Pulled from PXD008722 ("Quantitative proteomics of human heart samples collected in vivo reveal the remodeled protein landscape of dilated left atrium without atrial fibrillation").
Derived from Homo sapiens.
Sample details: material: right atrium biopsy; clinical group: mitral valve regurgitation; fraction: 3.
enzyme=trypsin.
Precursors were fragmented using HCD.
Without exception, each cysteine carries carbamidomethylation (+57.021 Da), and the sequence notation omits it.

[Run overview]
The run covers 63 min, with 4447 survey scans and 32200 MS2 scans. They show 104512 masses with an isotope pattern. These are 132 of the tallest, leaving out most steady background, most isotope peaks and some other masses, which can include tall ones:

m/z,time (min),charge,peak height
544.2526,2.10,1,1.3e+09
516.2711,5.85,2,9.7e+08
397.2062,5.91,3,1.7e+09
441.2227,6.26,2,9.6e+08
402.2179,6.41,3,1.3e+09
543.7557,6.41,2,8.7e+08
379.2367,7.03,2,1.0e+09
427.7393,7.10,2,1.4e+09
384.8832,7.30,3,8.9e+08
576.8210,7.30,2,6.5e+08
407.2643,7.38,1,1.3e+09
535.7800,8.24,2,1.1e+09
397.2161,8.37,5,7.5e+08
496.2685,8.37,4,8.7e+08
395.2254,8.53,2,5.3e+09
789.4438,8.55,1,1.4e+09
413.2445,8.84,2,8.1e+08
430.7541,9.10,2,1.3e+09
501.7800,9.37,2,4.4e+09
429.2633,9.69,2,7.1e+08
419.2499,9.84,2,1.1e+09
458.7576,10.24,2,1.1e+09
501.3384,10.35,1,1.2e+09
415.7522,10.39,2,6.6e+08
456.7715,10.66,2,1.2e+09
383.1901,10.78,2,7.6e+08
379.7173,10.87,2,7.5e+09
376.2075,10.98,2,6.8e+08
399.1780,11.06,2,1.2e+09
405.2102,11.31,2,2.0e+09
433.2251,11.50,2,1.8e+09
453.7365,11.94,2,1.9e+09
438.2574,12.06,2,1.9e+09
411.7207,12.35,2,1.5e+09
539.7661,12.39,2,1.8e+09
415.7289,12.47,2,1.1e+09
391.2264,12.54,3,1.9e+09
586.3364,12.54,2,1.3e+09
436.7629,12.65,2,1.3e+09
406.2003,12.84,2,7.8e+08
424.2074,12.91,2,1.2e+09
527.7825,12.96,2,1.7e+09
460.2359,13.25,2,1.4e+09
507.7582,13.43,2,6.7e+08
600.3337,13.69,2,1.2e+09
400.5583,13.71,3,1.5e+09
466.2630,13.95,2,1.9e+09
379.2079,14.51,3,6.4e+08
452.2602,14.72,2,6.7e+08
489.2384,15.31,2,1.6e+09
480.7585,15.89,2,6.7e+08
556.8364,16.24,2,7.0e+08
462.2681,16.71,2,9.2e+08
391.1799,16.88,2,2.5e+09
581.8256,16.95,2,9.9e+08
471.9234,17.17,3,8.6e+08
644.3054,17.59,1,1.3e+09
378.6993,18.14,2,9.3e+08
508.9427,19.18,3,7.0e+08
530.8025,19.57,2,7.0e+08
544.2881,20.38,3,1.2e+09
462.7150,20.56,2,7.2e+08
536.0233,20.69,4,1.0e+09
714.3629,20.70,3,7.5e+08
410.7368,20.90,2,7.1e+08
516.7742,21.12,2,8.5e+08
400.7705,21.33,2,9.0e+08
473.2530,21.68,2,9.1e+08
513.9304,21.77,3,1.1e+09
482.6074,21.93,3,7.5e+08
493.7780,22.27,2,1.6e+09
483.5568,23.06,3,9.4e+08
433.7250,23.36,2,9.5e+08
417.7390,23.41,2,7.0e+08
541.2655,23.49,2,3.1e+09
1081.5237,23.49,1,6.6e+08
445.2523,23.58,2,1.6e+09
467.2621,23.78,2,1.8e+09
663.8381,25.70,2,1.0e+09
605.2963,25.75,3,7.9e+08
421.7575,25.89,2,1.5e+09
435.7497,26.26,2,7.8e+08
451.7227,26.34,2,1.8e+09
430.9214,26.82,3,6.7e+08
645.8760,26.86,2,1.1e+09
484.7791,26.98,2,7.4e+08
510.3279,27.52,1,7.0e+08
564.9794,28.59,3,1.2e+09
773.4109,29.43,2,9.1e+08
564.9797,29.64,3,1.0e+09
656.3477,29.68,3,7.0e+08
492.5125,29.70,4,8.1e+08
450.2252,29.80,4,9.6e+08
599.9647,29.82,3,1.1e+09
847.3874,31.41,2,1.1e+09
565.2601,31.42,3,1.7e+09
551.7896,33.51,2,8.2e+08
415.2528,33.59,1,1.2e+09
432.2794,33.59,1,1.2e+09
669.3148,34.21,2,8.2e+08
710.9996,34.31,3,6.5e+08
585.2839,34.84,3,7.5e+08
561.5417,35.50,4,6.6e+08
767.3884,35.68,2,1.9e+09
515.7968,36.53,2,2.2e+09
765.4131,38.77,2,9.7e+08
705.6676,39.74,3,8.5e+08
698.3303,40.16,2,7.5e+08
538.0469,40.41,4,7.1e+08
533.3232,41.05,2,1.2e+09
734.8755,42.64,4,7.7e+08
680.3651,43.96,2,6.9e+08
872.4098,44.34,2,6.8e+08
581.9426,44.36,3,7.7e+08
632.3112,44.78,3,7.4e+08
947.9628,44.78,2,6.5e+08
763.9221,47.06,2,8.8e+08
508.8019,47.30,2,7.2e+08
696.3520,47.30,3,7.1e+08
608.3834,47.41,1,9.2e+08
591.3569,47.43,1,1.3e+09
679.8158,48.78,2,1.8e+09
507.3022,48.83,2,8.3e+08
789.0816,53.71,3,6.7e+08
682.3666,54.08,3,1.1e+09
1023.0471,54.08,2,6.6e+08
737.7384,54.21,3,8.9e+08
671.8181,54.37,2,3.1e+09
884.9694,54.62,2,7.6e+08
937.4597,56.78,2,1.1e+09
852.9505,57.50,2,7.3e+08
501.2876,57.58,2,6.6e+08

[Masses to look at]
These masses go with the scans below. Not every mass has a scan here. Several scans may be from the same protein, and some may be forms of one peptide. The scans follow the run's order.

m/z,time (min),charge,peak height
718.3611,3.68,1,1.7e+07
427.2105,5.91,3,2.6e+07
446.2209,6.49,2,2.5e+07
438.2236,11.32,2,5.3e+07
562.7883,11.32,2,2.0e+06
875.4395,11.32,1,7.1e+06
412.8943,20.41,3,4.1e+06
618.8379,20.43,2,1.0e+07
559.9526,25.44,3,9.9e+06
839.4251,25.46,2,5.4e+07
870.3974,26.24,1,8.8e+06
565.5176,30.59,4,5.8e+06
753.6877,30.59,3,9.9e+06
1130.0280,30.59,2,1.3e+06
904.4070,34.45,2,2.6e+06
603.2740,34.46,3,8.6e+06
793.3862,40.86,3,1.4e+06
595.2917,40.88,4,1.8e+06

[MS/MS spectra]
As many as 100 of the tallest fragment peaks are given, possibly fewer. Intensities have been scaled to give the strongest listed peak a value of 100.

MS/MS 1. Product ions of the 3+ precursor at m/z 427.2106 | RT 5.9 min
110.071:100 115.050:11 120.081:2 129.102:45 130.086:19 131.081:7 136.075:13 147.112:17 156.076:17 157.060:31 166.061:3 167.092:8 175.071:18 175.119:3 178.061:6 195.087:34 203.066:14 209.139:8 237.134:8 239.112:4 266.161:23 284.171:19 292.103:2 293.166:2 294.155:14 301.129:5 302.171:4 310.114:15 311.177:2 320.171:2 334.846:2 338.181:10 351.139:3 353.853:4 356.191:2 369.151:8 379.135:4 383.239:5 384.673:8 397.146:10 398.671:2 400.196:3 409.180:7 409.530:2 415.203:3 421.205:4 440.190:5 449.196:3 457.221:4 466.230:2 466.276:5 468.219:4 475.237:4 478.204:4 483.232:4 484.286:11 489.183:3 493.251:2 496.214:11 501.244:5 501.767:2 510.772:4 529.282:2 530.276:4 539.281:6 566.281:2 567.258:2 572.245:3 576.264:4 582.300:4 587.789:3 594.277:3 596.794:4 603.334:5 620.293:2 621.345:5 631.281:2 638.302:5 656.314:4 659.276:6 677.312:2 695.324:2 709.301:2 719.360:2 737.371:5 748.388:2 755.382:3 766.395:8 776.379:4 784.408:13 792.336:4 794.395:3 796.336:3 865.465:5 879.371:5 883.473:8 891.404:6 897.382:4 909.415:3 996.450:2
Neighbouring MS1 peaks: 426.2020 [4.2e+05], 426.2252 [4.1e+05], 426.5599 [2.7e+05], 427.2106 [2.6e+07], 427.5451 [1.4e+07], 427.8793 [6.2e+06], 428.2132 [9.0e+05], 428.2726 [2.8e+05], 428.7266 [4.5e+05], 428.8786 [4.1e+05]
Shortlist: {"SDGHVYHTVHK": "secure, 99%"}
From: Sodium-dependent phosphate transporter 2 (SLC20A2, Q08357)
Assignments:
- y1+, 147.112
- y2+, 284.171
- y3+, 383.239
- y4+, 484.286
- y5+, 621.345
- y5++, 311.177
- y6+, 784.408
- y7+, 883.473
- y8++, 510.772
- y9++, 539.281
- y10++, 596.794
- b2+, 203.066
- b4+, 397.146
- b5+, 496.214
- b6+, 659.276
- b7+, 796.336
- b7++, 398.671
- b8+, 897.382
- b8++, 449.196
- b9+, 996.450
- b10++, 567.258
- y1-H2O+, 129.102
- y1-NH3+, 130.086
- y2-H2O+, 266.161
- y4-H2O+, 466.276
- y5-H2O+, 603.334
- y5-H2O++, 302.171
- y6-H2O+, 766.395
- y7-H2O+, 865.465
- y8-H2O++, 501.767
- y9-H2O++, 530.276
- y10-H2O++, 587.789
- b4-H2O+, 379.135
- b5-H2O+, 478.204
- b8-H2O+, 879.371
- b8-H2O++, 440.190
- a2+, 175.071
- a4+, 369.151
- a5+, 468.219
- a6+, 631.281
- precursor-H2O+++, 421.205
- internal-GH-CO, 167.092
- internal-GH, 195.087
- internal-HV-CO, 209.139
- internal-HV, 237.134
- internal-HT, 239.112
- internal-GHV, 294.155
- internal-YH, 301.129
- internal-DGH, 310.114
- internal-HTV-H2O, 320.171
- internal-HTV, 338.181
- internal-HVY, 400.196
- internal-DGHV, 409.180
- internal-GHVY, 457.221
- internal-HTVH, 475.237
- internal-VYHT, 501.244
- imm H, 110.071
- imm Y, 136.075

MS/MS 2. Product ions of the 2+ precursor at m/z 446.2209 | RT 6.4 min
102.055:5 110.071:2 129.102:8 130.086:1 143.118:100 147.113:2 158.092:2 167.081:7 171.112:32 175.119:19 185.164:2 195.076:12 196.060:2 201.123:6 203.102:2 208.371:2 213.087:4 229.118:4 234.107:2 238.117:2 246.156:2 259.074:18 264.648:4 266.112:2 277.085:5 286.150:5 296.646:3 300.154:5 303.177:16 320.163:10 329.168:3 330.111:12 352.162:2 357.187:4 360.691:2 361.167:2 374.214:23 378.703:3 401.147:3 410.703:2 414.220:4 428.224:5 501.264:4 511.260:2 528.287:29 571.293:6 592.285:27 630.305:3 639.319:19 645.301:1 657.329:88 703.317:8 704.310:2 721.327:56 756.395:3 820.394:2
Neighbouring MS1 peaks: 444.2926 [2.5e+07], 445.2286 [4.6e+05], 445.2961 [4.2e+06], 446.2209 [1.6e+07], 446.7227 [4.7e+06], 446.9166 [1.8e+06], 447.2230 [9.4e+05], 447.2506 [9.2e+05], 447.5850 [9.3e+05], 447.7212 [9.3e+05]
Shortlist: {"AVEM(ox)AAQR": "secure, 99%"}
From: Glycerol-3-phosphate phosphatase (PGP, A6NDG6)
Assignments:
- y1+, 175.119
- y2+, 303.177
- y3+, 374.214
- y5+, 592.285
- y5++, 296.646
- y6+, 721.327
- y6++, 361.167
- y7+, 820.394
- y7++, 410.703
- b2+, 171.112
- b3+, 300.154
- y1-NH3+, 158.092
- y2-NH3+, 286.150
- y3-NH3+, 357.187
- y4-NH3+, 428.224
- y5-CH4SO+, 528.287
- y5-CH4SO++, 264.648
- y6-CH4SO+, 657.329
- y6-H2O+, 703.317
- y6-CH4SO++, 329.168
- y6-H2O++, 352.162
- y7-CH4SO+, 756.395
- y7-CH4SO++, 378.703
- a2+, 143.118
- precursor-CH4SO++, 414.220
- internal-VE-CO, 201.123
- internal-VE, 229.118
- internal-EM(ox)-H2O, 259.074
- internal-EM(ox), 277.085
- imm E, 102.055

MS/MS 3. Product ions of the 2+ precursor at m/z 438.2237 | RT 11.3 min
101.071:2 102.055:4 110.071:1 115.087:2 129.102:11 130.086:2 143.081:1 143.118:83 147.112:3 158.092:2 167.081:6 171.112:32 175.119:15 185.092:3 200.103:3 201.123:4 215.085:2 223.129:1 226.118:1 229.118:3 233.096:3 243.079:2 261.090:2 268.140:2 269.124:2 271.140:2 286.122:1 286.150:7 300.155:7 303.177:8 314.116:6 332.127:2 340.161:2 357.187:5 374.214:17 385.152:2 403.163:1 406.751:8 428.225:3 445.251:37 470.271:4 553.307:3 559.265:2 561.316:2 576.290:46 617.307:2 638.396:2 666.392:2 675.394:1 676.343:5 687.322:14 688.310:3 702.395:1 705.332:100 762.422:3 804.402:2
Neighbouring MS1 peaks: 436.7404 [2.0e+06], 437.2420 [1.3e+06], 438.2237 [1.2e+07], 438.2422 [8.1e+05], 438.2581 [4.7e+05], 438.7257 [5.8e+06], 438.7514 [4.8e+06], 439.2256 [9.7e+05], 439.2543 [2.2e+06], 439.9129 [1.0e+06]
Relative to scan 2, the neutral mass is about 15.99 Da lighter. The peaks in common include that scan's b2+, b3+, y1+, y2+ and y3+. Moved by the same mass: that scan's y5+ to 576.290, y6+ to 705.332, y7+ to 804.402.
Shortlist: {"AVEMAAQR": "secure, 99%"}
From: Glycerol-3-phosphate phosphatase (PGP, A6NDG6)
Assignments:
- y1+, 175.119
- y2+, 303.177
- y3+, 374.214
- y4+, 445.251
- y4++, 223.129
- y5+, 576.290
- y6+, 705.332
- y7+, 804.402
- b2+, 171.112
- b3+, 300.155
- y1-NH3+, 158.092
- y2-NH3+, 286.150
- y3-NH3+, 357.187
- y4-NH3+, 428.225
- y5-NH3+, 559.265
- y6-H2O+, 687.322
- y6-NH3+, 688.310
- a2+, 143.118
- internal-AA-CO, 115.087
- internal-AA, 143.081
- internal-AQ, 200.103
- internal-VE-CO, 201.123
- internal-VE, 229.118
- internal-EM-CO, 233.096
- internal-EM-H2O, 243.079
- internal-EM, 261.090
- internal-AAQ, 271.140
- internal-EMA-H2O, 314.116
- internal-EMA, 332.127
- internal-EMAA, 403.163
- imm Q, 101.071
- imm E, 102.055

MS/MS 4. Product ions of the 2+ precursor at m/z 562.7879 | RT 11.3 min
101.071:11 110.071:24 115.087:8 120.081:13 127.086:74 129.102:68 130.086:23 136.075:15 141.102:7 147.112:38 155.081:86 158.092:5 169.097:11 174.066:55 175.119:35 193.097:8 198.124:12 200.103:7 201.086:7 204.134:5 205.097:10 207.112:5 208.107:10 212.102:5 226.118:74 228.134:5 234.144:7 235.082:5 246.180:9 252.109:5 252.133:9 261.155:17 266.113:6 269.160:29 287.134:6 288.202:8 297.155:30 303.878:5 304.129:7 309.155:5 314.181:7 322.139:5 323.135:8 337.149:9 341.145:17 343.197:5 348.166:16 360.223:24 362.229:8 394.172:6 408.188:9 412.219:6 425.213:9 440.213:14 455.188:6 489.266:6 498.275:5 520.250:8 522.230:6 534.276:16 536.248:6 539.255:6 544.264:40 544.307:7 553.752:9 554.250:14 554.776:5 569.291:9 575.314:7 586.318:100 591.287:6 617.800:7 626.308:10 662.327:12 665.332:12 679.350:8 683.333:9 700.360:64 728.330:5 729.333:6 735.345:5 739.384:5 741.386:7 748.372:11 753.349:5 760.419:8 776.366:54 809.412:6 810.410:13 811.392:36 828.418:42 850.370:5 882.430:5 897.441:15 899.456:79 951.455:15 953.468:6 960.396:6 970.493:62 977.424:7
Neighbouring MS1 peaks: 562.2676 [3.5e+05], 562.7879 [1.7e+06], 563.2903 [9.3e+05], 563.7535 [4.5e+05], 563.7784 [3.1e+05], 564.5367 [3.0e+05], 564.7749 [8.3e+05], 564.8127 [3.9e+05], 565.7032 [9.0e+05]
Shortlist: {"GPAAQNPENVK": "secure, 99%"}
From: 2-oxoglutarate dehydrogenase complex component E1 (OGDH, Q02218)
Assignments:
- y1+, 147.112
- y2+, 246.180
- y3+, 360.223
- y4+, 489.266
- y5+, 586.318
- y6+, 700.360
- y7+, 828.418
- y8+, 899.456
- y9+, 970.493
- y10++, 534.276
- b2+, 155.081
- b3+, 226.118
- b4+, 297.155
- b5+, 425.213
- b6+, 539.255
- y1-H2O+, 129.102
- y1-NH3+, 130.086
- y3-NH3+, 343.197
- y5-NH3+, 569.291
- y6-NH3+, 683.333
- y7-H2O+, 810.410
- y7-NH3+, 811.392
- y8-NH3+, 882.430
- y9-NH3+, 953.468
- b3-H2O+, 208.107
- b5-NH3+, 408.188
- b6-NH3+, 522.230
- a2+, 127.086
- a3+, 198.124
- a4+, 269.160
- internal-PA-CO, 141.102
- internal-PA, 169.097
- internal-AQ, 200.103
- internal-NP, 212.102
- internal-NPE-H2O, 323.135
- internal-NPE, 341.145
- internal-PENV, 440.213
- internal-NPEN, 455.188
- imm Q, 101.071

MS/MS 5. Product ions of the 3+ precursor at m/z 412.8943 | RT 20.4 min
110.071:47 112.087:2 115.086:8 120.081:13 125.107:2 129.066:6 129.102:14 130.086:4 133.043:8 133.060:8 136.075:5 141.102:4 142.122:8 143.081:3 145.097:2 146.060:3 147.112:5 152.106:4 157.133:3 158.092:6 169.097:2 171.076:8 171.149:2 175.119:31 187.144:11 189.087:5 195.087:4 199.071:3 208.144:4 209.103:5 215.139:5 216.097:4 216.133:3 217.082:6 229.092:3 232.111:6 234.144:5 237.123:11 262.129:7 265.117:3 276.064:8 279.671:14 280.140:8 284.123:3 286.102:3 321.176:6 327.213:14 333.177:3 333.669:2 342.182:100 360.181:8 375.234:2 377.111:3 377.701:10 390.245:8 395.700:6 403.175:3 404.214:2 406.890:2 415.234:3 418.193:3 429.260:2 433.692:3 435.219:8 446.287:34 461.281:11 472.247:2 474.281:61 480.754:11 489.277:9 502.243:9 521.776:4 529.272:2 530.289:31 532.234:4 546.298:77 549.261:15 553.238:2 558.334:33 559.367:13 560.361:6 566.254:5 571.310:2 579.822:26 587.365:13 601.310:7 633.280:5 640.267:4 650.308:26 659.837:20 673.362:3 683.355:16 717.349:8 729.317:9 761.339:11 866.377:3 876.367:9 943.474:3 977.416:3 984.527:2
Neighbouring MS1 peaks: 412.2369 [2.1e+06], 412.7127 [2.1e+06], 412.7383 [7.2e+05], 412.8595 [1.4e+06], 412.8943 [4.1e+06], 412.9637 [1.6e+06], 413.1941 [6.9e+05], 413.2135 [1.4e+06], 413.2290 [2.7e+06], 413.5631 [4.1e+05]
Shortlist: {"RLGFITNNSSK": "secure, 99%"}
From: Glycerol-3-phosphate phosphatase (PGP, A6NDG6)
Assignments:
- y1+, 147.112
- y2+, 234.144
- y3+, 321.176
- y4+, 435.219
- y5+, 549.261
- y6+, 650.308
- b3+, 327.213
- b4+, 474.281
- b5+, 587.365
- y1-H2O+, 129.102
- y1-NH3+, 130.086
- y2-H2O+, 216.133
- y4-NH3+, 418.193
- y5-NH3+, 532.234
- y6-NH3+, 633.280
- a4+, 446.287
- a5+, 559.367
- precursor-H2O+++, 406.890
- imm R-NH3, 112.087
- imm F, 120.081

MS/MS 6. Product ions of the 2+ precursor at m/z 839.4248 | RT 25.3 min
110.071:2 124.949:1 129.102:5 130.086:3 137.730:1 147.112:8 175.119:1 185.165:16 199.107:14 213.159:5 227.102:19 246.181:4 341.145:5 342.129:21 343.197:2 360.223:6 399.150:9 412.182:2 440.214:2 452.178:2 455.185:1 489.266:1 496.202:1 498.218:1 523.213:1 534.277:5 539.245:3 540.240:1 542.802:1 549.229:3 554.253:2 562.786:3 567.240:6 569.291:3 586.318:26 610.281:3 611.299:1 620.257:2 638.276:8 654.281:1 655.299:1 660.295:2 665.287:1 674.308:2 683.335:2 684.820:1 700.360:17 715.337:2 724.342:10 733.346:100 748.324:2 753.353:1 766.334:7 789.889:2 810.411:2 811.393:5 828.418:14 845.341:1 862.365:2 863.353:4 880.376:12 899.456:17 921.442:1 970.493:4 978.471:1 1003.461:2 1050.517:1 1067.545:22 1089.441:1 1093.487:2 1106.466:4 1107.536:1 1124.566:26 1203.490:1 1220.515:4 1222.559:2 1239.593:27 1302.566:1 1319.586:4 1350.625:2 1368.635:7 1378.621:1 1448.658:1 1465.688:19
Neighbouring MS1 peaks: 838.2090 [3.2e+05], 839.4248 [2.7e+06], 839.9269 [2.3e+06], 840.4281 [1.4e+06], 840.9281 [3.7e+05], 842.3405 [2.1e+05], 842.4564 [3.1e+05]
Compared with scan 4, this peptide measures about 553.27 Da heavier. Recurring here: scan 4's y3+, y4+, y5+, y6+, y7+, y8+, y9+ and y10++.
Shortlist: {"VIPEDGPAAQNPENVK": "secure, 99%"}
From: 2-oxoglutarate dehydrogenase complex component E1 (OGDH, Q02218)
Assignments:
- y1+, 147.112
- y2+, 246.181
- y3+, 360.223
- y4+, 489.266
- y5+, 586.318
- y6+, 700.360
- y7+, 828.418
- y8+, 899.456
- y9+, 970.493
- y10+, 1067.545
- y10++, 534.277
- y11+, 1124.566
- y11++, 562.786
- y12+, 1239.593
- y13+, 1368.635
- y13++, 684.820
- y14+, 1465.688
- y14++, 733.346
- y15++, 789.889
- b2+, 213.159
- b6+, 611.299
- y1-H2O+, 129.102
- y1-NH3+, 130.086
- y3-NH3+, 343.197
- y5-NH3+, 569.291
- y6-NH3+, 683.335
- y7-H2O+, 810.411
- y7-NH3+, 811.393
- y10-NH3+, 1050.517
- y11-NH3+, 1107.536
- y12-NH3+, 1222.559
- y13-H2O+, 1350.625
- y14-NH3+, 1448.658
- y14-H2O++, 724.342
- a2+, 185.165
- internal-PE-CO, 199.107
- internal-PE, 227.102
- internal-NPE, 341.145
- internal-PED, 342.129
- internal-PEDG, 399.150
- internal-PENV, 440.214
- internal-NPEN, 455.185
- internal-PEDGP, 496.202
- internal-PEDGPA, 567.240

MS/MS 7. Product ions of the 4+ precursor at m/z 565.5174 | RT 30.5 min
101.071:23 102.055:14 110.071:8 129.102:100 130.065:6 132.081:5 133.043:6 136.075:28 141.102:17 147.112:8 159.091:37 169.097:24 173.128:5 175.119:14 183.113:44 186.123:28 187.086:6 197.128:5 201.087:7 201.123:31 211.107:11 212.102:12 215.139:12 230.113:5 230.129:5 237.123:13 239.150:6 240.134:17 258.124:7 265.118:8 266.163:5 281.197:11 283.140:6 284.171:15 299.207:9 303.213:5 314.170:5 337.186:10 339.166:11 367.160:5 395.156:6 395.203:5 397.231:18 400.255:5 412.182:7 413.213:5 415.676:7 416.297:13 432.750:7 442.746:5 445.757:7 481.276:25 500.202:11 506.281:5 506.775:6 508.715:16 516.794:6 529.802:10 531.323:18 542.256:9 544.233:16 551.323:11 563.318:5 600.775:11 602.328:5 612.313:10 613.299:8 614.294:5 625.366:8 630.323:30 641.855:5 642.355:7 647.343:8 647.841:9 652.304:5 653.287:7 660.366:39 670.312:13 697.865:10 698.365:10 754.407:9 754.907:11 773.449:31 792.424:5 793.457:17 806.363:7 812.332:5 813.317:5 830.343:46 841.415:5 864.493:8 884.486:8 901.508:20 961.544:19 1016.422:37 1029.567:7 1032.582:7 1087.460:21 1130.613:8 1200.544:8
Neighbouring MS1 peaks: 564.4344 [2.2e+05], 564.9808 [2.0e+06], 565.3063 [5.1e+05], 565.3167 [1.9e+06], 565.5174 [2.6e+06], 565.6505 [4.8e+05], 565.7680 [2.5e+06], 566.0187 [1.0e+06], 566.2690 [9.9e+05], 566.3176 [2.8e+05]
Shortlist: {"EVQKYPNAELAWCQEEHK": "secure, 99%"}
From: 2-oxoglutarate dehydrogenase complex component E1 (OGDH, Q02218)
Assignments:
- y1+, 147.112
- y2+, 284.171
- y3+, 413.213
- y4+, 542.256
- y5+, 670.312
- y6+, 830.343
- y6++, 415.676
- y7+, 1016.422
- y7++, 508.715
- y8+, 1087.460
- y8++, 544.233
- y9+, 1200.544
- y9++, 600.775
- y13++, 806.363
- y1-H2O+, 129.102
- y2-H2O+, 266.163
- y3-H2O+, 395.203
- y5-H2O+, 652.304
- y5-NH3+, 653.287
- y6-H2O+, 812.332
- y6-NH3+, 813.317
- y7-NH3++, 500.202
- b2-H2O+, 211.107
- b3-H2O+, 339.166
- b5-H2O+, 630.323
- b7-H2O+, 841.415
- a1+, 102.055
- a2+, 201.123
- internal-PNA, 283.140
- internal-AEL, 314.170
- internal-PNAE, 412.182
- imm Q, 101.071
- imm H, 110.071
- imm C(cam), 133.043
- imm Y, 136.075
- imm W, 159.091
Looks chimeric with: GKLTYTQQLEDLKR/3 at m/z 564.98, with y1+ 175.119, b2+ 186.123, b3+ 299.207, y2+ 303.213, b4+ 400.255, y3+ 416.297, y4+ 531.323, b5+ 563.318, y5+ 660.366, y6+ 773.449, b7+ 792.424, y7+ 901.508, y8+ 1029.567, y9+ 1130.613

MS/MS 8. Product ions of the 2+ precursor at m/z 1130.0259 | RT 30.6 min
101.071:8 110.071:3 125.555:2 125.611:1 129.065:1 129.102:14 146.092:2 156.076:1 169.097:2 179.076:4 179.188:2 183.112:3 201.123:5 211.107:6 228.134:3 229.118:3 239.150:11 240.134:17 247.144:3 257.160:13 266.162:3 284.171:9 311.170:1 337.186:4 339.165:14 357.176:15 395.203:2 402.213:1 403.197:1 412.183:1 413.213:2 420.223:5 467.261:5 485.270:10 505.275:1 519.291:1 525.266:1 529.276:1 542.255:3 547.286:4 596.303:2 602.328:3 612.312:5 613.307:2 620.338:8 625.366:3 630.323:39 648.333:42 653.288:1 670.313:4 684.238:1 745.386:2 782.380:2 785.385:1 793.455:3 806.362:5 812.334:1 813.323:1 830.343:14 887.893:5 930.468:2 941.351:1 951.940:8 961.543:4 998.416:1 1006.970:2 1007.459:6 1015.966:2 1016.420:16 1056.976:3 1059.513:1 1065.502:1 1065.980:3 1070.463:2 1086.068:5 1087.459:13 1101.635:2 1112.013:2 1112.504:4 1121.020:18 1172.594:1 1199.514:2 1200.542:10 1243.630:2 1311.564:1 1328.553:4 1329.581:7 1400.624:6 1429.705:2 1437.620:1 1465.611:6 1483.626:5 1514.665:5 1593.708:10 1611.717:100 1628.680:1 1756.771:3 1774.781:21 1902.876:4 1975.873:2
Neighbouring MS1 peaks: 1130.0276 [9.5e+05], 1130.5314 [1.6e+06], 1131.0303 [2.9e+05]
Same neutral mass as scan 7, in a different charge state and at about the same time. Recurring here: that scan's y3+, y4+, y5+, y6+, y7+, y8+, y9+ and y13++.
Shortlist: {"EVQKYPNAELAWCQEEHK": "secure, 99%"}
From: 2-oxoglutarate dehydrogenase complex component E1 (OGDH, Q02218)
Assignments:
- y2+, 284.171
- y3+, 413.213
- y4+, 542.255
- y5+, 670.313
- y6+, 830.343
- y7+, 1016.420
- y8+, 1087.459
- y9+, 1200.542
- y10+, 1329.581
- y11+, 1400.624
- y12+, 1514.665
- y13+, 1611.717
- y13++, 806.362
- y14+, 1774.781
- y14++, 887.893
- y15+, 1902.876
- y15++, 951.940
- y16++, 1015.966
- y17++, 1065.502
- b2+, 229.118
- b3+, 357.176
- b4+, 485.270
- b5+, 648.333
- b6+, 745.386
- b8+, 930.468
- b9+, 1059.513
- b10+, 1172.594
- b11+, 1243.630
- b12+, 1429.705
- b16+, 1975.873
- b17++, 1056.976
- y1-H2O+, 129.102
- y2-H2O+, 266.162
- y3-H2O+, 395.203
- y5-NH3+, 653.288
- y6-H2O+, 812.334
- y6-NH3+, 813.323
- y7-H2O+, 998.416
- y10-H2O+, 1311.564
- y13-H2O+, 1593.708
- y14-H2O+, 1756.771
- y16-H2O++, 1006.970
- y16-NH3++, 1007.459
- b2-H2O+, 211.107
- b3-H2O+, 339.165
- b4-H2O+, 467.261
- b5-H2O+, 630.323
- b11-H2O++, 613.307
- a2+, 201.123
- a5+, 620.338
- precursor-H2O++, 1121.020
- internal-VQ, 228.134
- internal-QK, 257.160
- internal-PNAE, 412.183
- internal-QKY, 420.223
- internal-VQKY, 519.291
- internal-PNAEL, 525.266
- internal-PNAELA, 596.303
- imm Q, 101.071
- imm H, 110.071

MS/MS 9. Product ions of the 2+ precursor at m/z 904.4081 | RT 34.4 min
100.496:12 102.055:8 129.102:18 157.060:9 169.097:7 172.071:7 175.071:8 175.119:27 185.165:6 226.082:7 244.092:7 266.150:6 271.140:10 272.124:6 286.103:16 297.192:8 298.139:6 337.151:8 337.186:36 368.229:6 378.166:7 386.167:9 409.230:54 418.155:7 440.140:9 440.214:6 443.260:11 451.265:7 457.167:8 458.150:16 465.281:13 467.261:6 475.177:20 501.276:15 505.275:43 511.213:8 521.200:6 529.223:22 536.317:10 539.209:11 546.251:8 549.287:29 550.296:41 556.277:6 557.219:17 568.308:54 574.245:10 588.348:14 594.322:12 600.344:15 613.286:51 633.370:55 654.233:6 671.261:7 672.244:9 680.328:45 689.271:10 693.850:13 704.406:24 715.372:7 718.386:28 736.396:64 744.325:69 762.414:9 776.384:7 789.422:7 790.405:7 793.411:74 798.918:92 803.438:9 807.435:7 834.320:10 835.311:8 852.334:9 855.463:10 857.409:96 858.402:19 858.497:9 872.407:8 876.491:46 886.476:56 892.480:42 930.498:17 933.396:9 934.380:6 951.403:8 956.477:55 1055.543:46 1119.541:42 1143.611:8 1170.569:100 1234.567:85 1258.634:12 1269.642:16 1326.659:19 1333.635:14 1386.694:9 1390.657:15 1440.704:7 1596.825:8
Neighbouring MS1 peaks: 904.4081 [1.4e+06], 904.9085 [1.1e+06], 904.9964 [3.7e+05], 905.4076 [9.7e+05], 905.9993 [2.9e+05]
Shortlist: {"SSENGVDYVIMGM(ox)PHR": "secure, 98%"}
From: 2-oxoglutarate dehydrogenase complex component E1 (OGDH, Q02218)
Assignments:
- y1+, 175.119
- y3+, 409.230
- y5+, 613.286
- y6+, 744.325
- y7+, 857.409
- y8+, 956.477
- y9+, 1119.541
- y10+, 1234.567
- y11+, 1333.635
- y12+, 1390.657
- b2+, 175.071
- b4+, 418.155
- b5+, 475.177
- b6+, 574.245
- b7+, 689.271
- b8+, 852.334
- b9+, 951.403
- y5-CH4SO+, 549.287
- y6-CH4SO+, 680.328
- y7-CH4SO+, 793.411
- y8-CH4SO+, 892.480
- y9-CH4SO+, 1055.543
- y10-CH4SO+, 1170.569
- y11-CH4SO+, 1269.642
- y12-CH4SO+, 1326.659
- y13-CH4SO+, 1440.704
- b2-H2O+, 157.060
- b3-H2O+, 286.103
- b5-H2O+, 457.167
- b5-NH3+, 458.150
- b6-NH3+, 557.219
- b7-H2O+, 671.261
- b7-NH3+, 672.244
- b8-H2O+, 834.320
- b8-NH3+, 835.311
- b9-H2O+, 933.396
- b9-NH3+, 934.380
- a6+, 546.251
- precursor-CH4SO++, 872.407
- internal-NGV, 271.140
- internal-GVD, 272.124
- internal-VDY, 378.166
- internal-NGVD, 386.167
- imm E, 102.055
Looks chimeric with: VLPIQDNVSKDVPQTR/2 at m/z 905.00, with y4+ 501.276, y5+ 600.344, y6+ 715.372, y8+ 930.498, y10+ 1143.611, y11+ 1258.634, y12+ 1386.694, y14+ 1596.825

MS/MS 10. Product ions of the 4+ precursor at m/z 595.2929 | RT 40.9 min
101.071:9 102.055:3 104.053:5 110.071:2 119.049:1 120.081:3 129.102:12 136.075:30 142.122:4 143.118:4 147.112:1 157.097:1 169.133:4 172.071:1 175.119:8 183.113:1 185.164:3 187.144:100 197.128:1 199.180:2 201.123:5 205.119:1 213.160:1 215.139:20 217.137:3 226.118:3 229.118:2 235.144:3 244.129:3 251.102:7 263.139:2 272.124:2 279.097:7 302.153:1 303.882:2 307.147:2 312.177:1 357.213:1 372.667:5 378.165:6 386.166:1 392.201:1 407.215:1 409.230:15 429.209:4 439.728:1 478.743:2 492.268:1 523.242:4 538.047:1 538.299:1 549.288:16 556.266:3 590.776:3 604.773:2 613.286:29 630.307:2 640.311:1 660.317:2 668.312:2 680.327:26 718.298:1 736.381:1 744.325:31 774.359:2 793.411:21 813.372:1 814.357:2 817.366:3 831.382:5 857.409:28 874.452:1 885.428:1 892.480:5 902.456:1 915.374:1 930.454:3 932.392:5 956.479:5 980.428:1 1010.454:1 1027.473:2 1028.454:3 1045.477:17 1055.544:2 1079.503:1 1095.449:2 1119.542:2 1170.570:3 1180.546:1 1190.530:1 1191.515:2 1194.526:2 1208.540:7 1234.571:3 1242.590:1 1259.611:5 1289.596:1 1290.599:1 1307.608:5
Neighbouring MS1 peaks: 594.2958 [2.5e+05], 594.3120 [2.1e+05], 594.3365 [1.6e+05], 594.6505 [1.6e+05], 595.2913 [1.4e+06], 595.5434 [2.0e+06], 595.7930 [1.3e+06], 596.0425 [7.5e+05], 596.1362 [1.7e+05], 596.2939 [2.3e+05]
Relative to scan 9, this peptide measures about 570.34 Da heavier. Recurring here: scan 9's y1+, y3+, y5+, y6+, y7+, y8+, y9+ and y10+. Moved by the same mass: that scan's b7+ to 1259.611 (b12+ here).
Shortlist: {"TIIDKSSENGVDYVIMGM(ox)PHR": "secure, 99%"}
From: 2-oxoglutarate dehydrogenase complex component E1 (OGDH, Q02218)
Assignments:
- y1+, 175.119
- y2+, 312.177
- y3+, 409.230
- y3++, 205.119
- y4+, 556.266
- y5+, 613.286
- y5++, 307.147
- y6+, 744.325
- y6++, 372.667
- y7+, 857.409
- y7++, 429.209
- y8+, 956.479
- y8++, 478.743
- y9+, 1119.542
- y10+, 1234.571
- b2+, 215.139
- b8+, 874.452
- b12+, 1259.611
- b12++, 630.307
- y3-NH3+, 392.201
- y4-CH4SO+, 492.268
- y5-CH4SO+, 549.288
- y6-CH4SO+, 680.327
- y7-CH4SO+, 793.411
- y8-CH4SO+, 892.480
- y9-CH4SO+, 1055.544
- y10-CH4SO+, 1170.570
- b2-H2O+, 197.128
- b12-NH3+, 1242.590
- a2+, 187.144
- internal-GV-CO, 129.102
- internal-GV, 157.097
- internal-NG, 172.071
- internal-VI-CO, 185.164
- internal-ID-CO, 201.123
- internal-VI, 213.160
- internal-ID, 229.118
- internal-YV-CO, 235.144
- internal-DK, 244.129
- internal-DY-CO, 251.102
- internal-YV, 263.139
- internal-GVD, 272.124
- internal-DY, 279.097
- internal-IMG, 302.153
- internal-IDK, 357.213
- internal-VDY, 378.165
- internal-NGVD, 386.166
- imm E, 102.055
- imm M, 104.053
- imm H, 110.071
- imm Y, 136.075

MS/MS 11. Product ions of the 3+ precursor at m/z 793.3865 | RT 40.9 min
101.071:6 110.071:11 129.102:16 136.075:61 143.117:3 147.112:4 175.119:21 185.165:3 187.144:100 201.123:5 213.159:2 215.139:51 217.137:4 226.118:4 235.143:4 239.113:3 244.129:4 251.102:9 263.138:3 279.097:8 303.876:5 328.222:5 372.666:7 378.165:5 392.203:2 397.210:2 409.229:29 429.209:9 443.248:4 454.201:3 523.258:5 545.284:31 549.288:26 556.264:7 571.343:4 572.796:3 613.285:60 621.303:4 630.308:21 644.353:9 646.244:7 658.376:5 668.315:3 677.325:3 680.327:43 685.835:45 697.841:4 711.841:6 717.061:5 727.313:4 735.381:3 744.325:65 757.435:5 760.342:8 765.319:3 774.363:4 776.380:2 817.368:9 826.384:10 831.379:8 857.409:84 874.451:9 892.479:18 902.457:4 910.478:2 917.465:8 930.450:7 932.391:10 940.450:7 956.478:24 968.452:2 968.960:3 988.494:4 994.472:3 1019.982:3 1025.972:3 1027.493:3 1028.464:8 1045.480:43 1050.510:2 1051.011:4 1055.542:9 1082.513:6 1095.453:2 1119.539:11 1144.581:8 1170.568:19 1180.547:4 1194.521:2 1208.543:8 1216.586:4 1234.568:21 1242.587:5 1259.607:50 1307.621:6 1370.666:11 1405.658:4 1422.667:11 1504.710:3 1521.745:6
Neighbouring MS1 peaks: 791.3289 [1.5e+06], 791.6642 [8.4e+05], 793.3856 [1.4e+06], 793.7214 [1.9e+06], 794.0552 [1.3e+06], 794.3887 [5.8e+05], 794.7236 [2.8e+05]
The same neutral mass as scan 10, at another charge and at about the same time. The peaks in common include that scan's y5+, y6+, y6++, y7+, y7++, y8+, y9+ and y10+.
Shortlist: {"TIIDKSSENGVDYVIMGM(ox)PHR": "secure, 99%"}
From: 2-oxoglutarate dehydrogenase complex component E1 (OGDH, Q02218)
Assignments:
- y1+, 175.119
- y3+, 409.229
- y4+, 556.264
- y5+, 613.285
- y6+, 744.325
- y6++, 372.666
- y7+, 857.409
- y7++, 429.209
- y8+, 956.478
- y9+, 1119.539
- y10+, 1234.568
- y13+, 1504.710
- y14++, 817.368
- y17++, 968.452
- y18++, 1025.972
- y19++, 1082.513
- b2+, 215.139
- b3+, 328.222
- b4+, 443.248
- b5+, 571.343
- b6+, 658.376
- b8+, 874.451
- b9+, 988.494
- b10++, 523.258
- b11+, 1144.581
- b11++, 572.796
- b12+, 1259.607
- b12++, 630.308
- b13+, 1422.667
- b13++, 711.841
- b14+, 1521.745
- y3-NH3+, 392.203
- y5-CH4SO+, 549.288
- y6-CH4SO+, 680.327
- y7-CH4SO++, 397.210
- y8-CH4SO+, 892.479
- y9-CH4SO+, 1055.542
- y10-CH4SO+, 1170.568
- y19-CH4SO++, 1050.510
- b12-NH3+, 1242.587
- b12-H2O++, 621.303
- b13-NH3+, 1405.658
- a2+, 187.144
- internal-VI-CO, 185.165
- internal-VI, 213.159
- internal-YV-CO, 235.143
- internal-DK, 244.129
- internal-DY-CO, 251.102
- internal-YV, 263.138
- internal-DY, 279.097
- internal-VDY, 378.165
- imm H, 110.071
- imm Y, 136.075
- y17++ 13C, 968.960
- y19-CH4SO++ 13C, 1051.011

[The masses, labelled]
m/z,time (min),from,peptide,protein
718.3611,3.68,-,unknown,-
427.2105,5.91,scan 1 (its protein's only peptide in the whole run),SDGHVYHTVHK,SLC20A2 (rests on one peptide)
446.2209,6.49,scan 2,AVEM(ox)AAQR,PGP
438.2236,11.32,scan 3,AVEMAAQR,PGP
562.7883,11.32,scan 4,GPAAQNPENVK,OGDH
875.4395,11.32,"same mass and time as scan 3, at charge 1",AVEMAAQR,PGP
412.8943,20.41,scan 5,RLGFITNNSSK,PGP
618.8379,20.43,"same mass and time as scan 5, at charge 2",RLGFITNNSSK,PGP
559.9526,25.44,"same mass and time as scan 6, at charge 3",VIPEDGPAAQNPENVK,OGDH
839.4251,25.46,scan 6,VIPEDGPAAQNPENVK,OGDH
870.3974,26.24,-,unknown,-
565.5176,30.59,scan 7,EVQKYPNAELAWCQEEHK,OGDH
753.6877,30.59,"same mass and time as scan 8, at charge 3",EVQKYPNAELAWCQEEHK,OGDH
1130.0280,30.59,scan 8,EVQKYPNAELAWCQEEHK,OGDH
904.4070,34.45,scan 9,SSENGVDYVIMGM(ox)PHR,OGDH
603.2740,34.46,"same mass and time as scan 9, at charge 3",SSENGVDYVIMGM(ox)PHR,OGDH
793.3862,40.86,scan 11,TIIDKSSENGVDYVIMGM(ox)PHR,OGDH
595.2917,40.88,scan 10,TIIDKSSENGVDYVIMGM(ox)PHR,OGDH

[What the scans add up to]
- Scans 2, 3 and 5: 2 peptides of Glycerol-3-phosphate phosphatase (PGP, A6NDG6). These scans cover residues 62-72 and 221-228 of its 321 residues.
- Scans 4, 6, 7, 8, 9, 10 and 11: 5 peptides of 2-oxoglutarate dehydrogenase complex component E1 (OGDH, Q02218). These scans cover residues 292-312, 884-899 and 944-961 of its 1023 residues.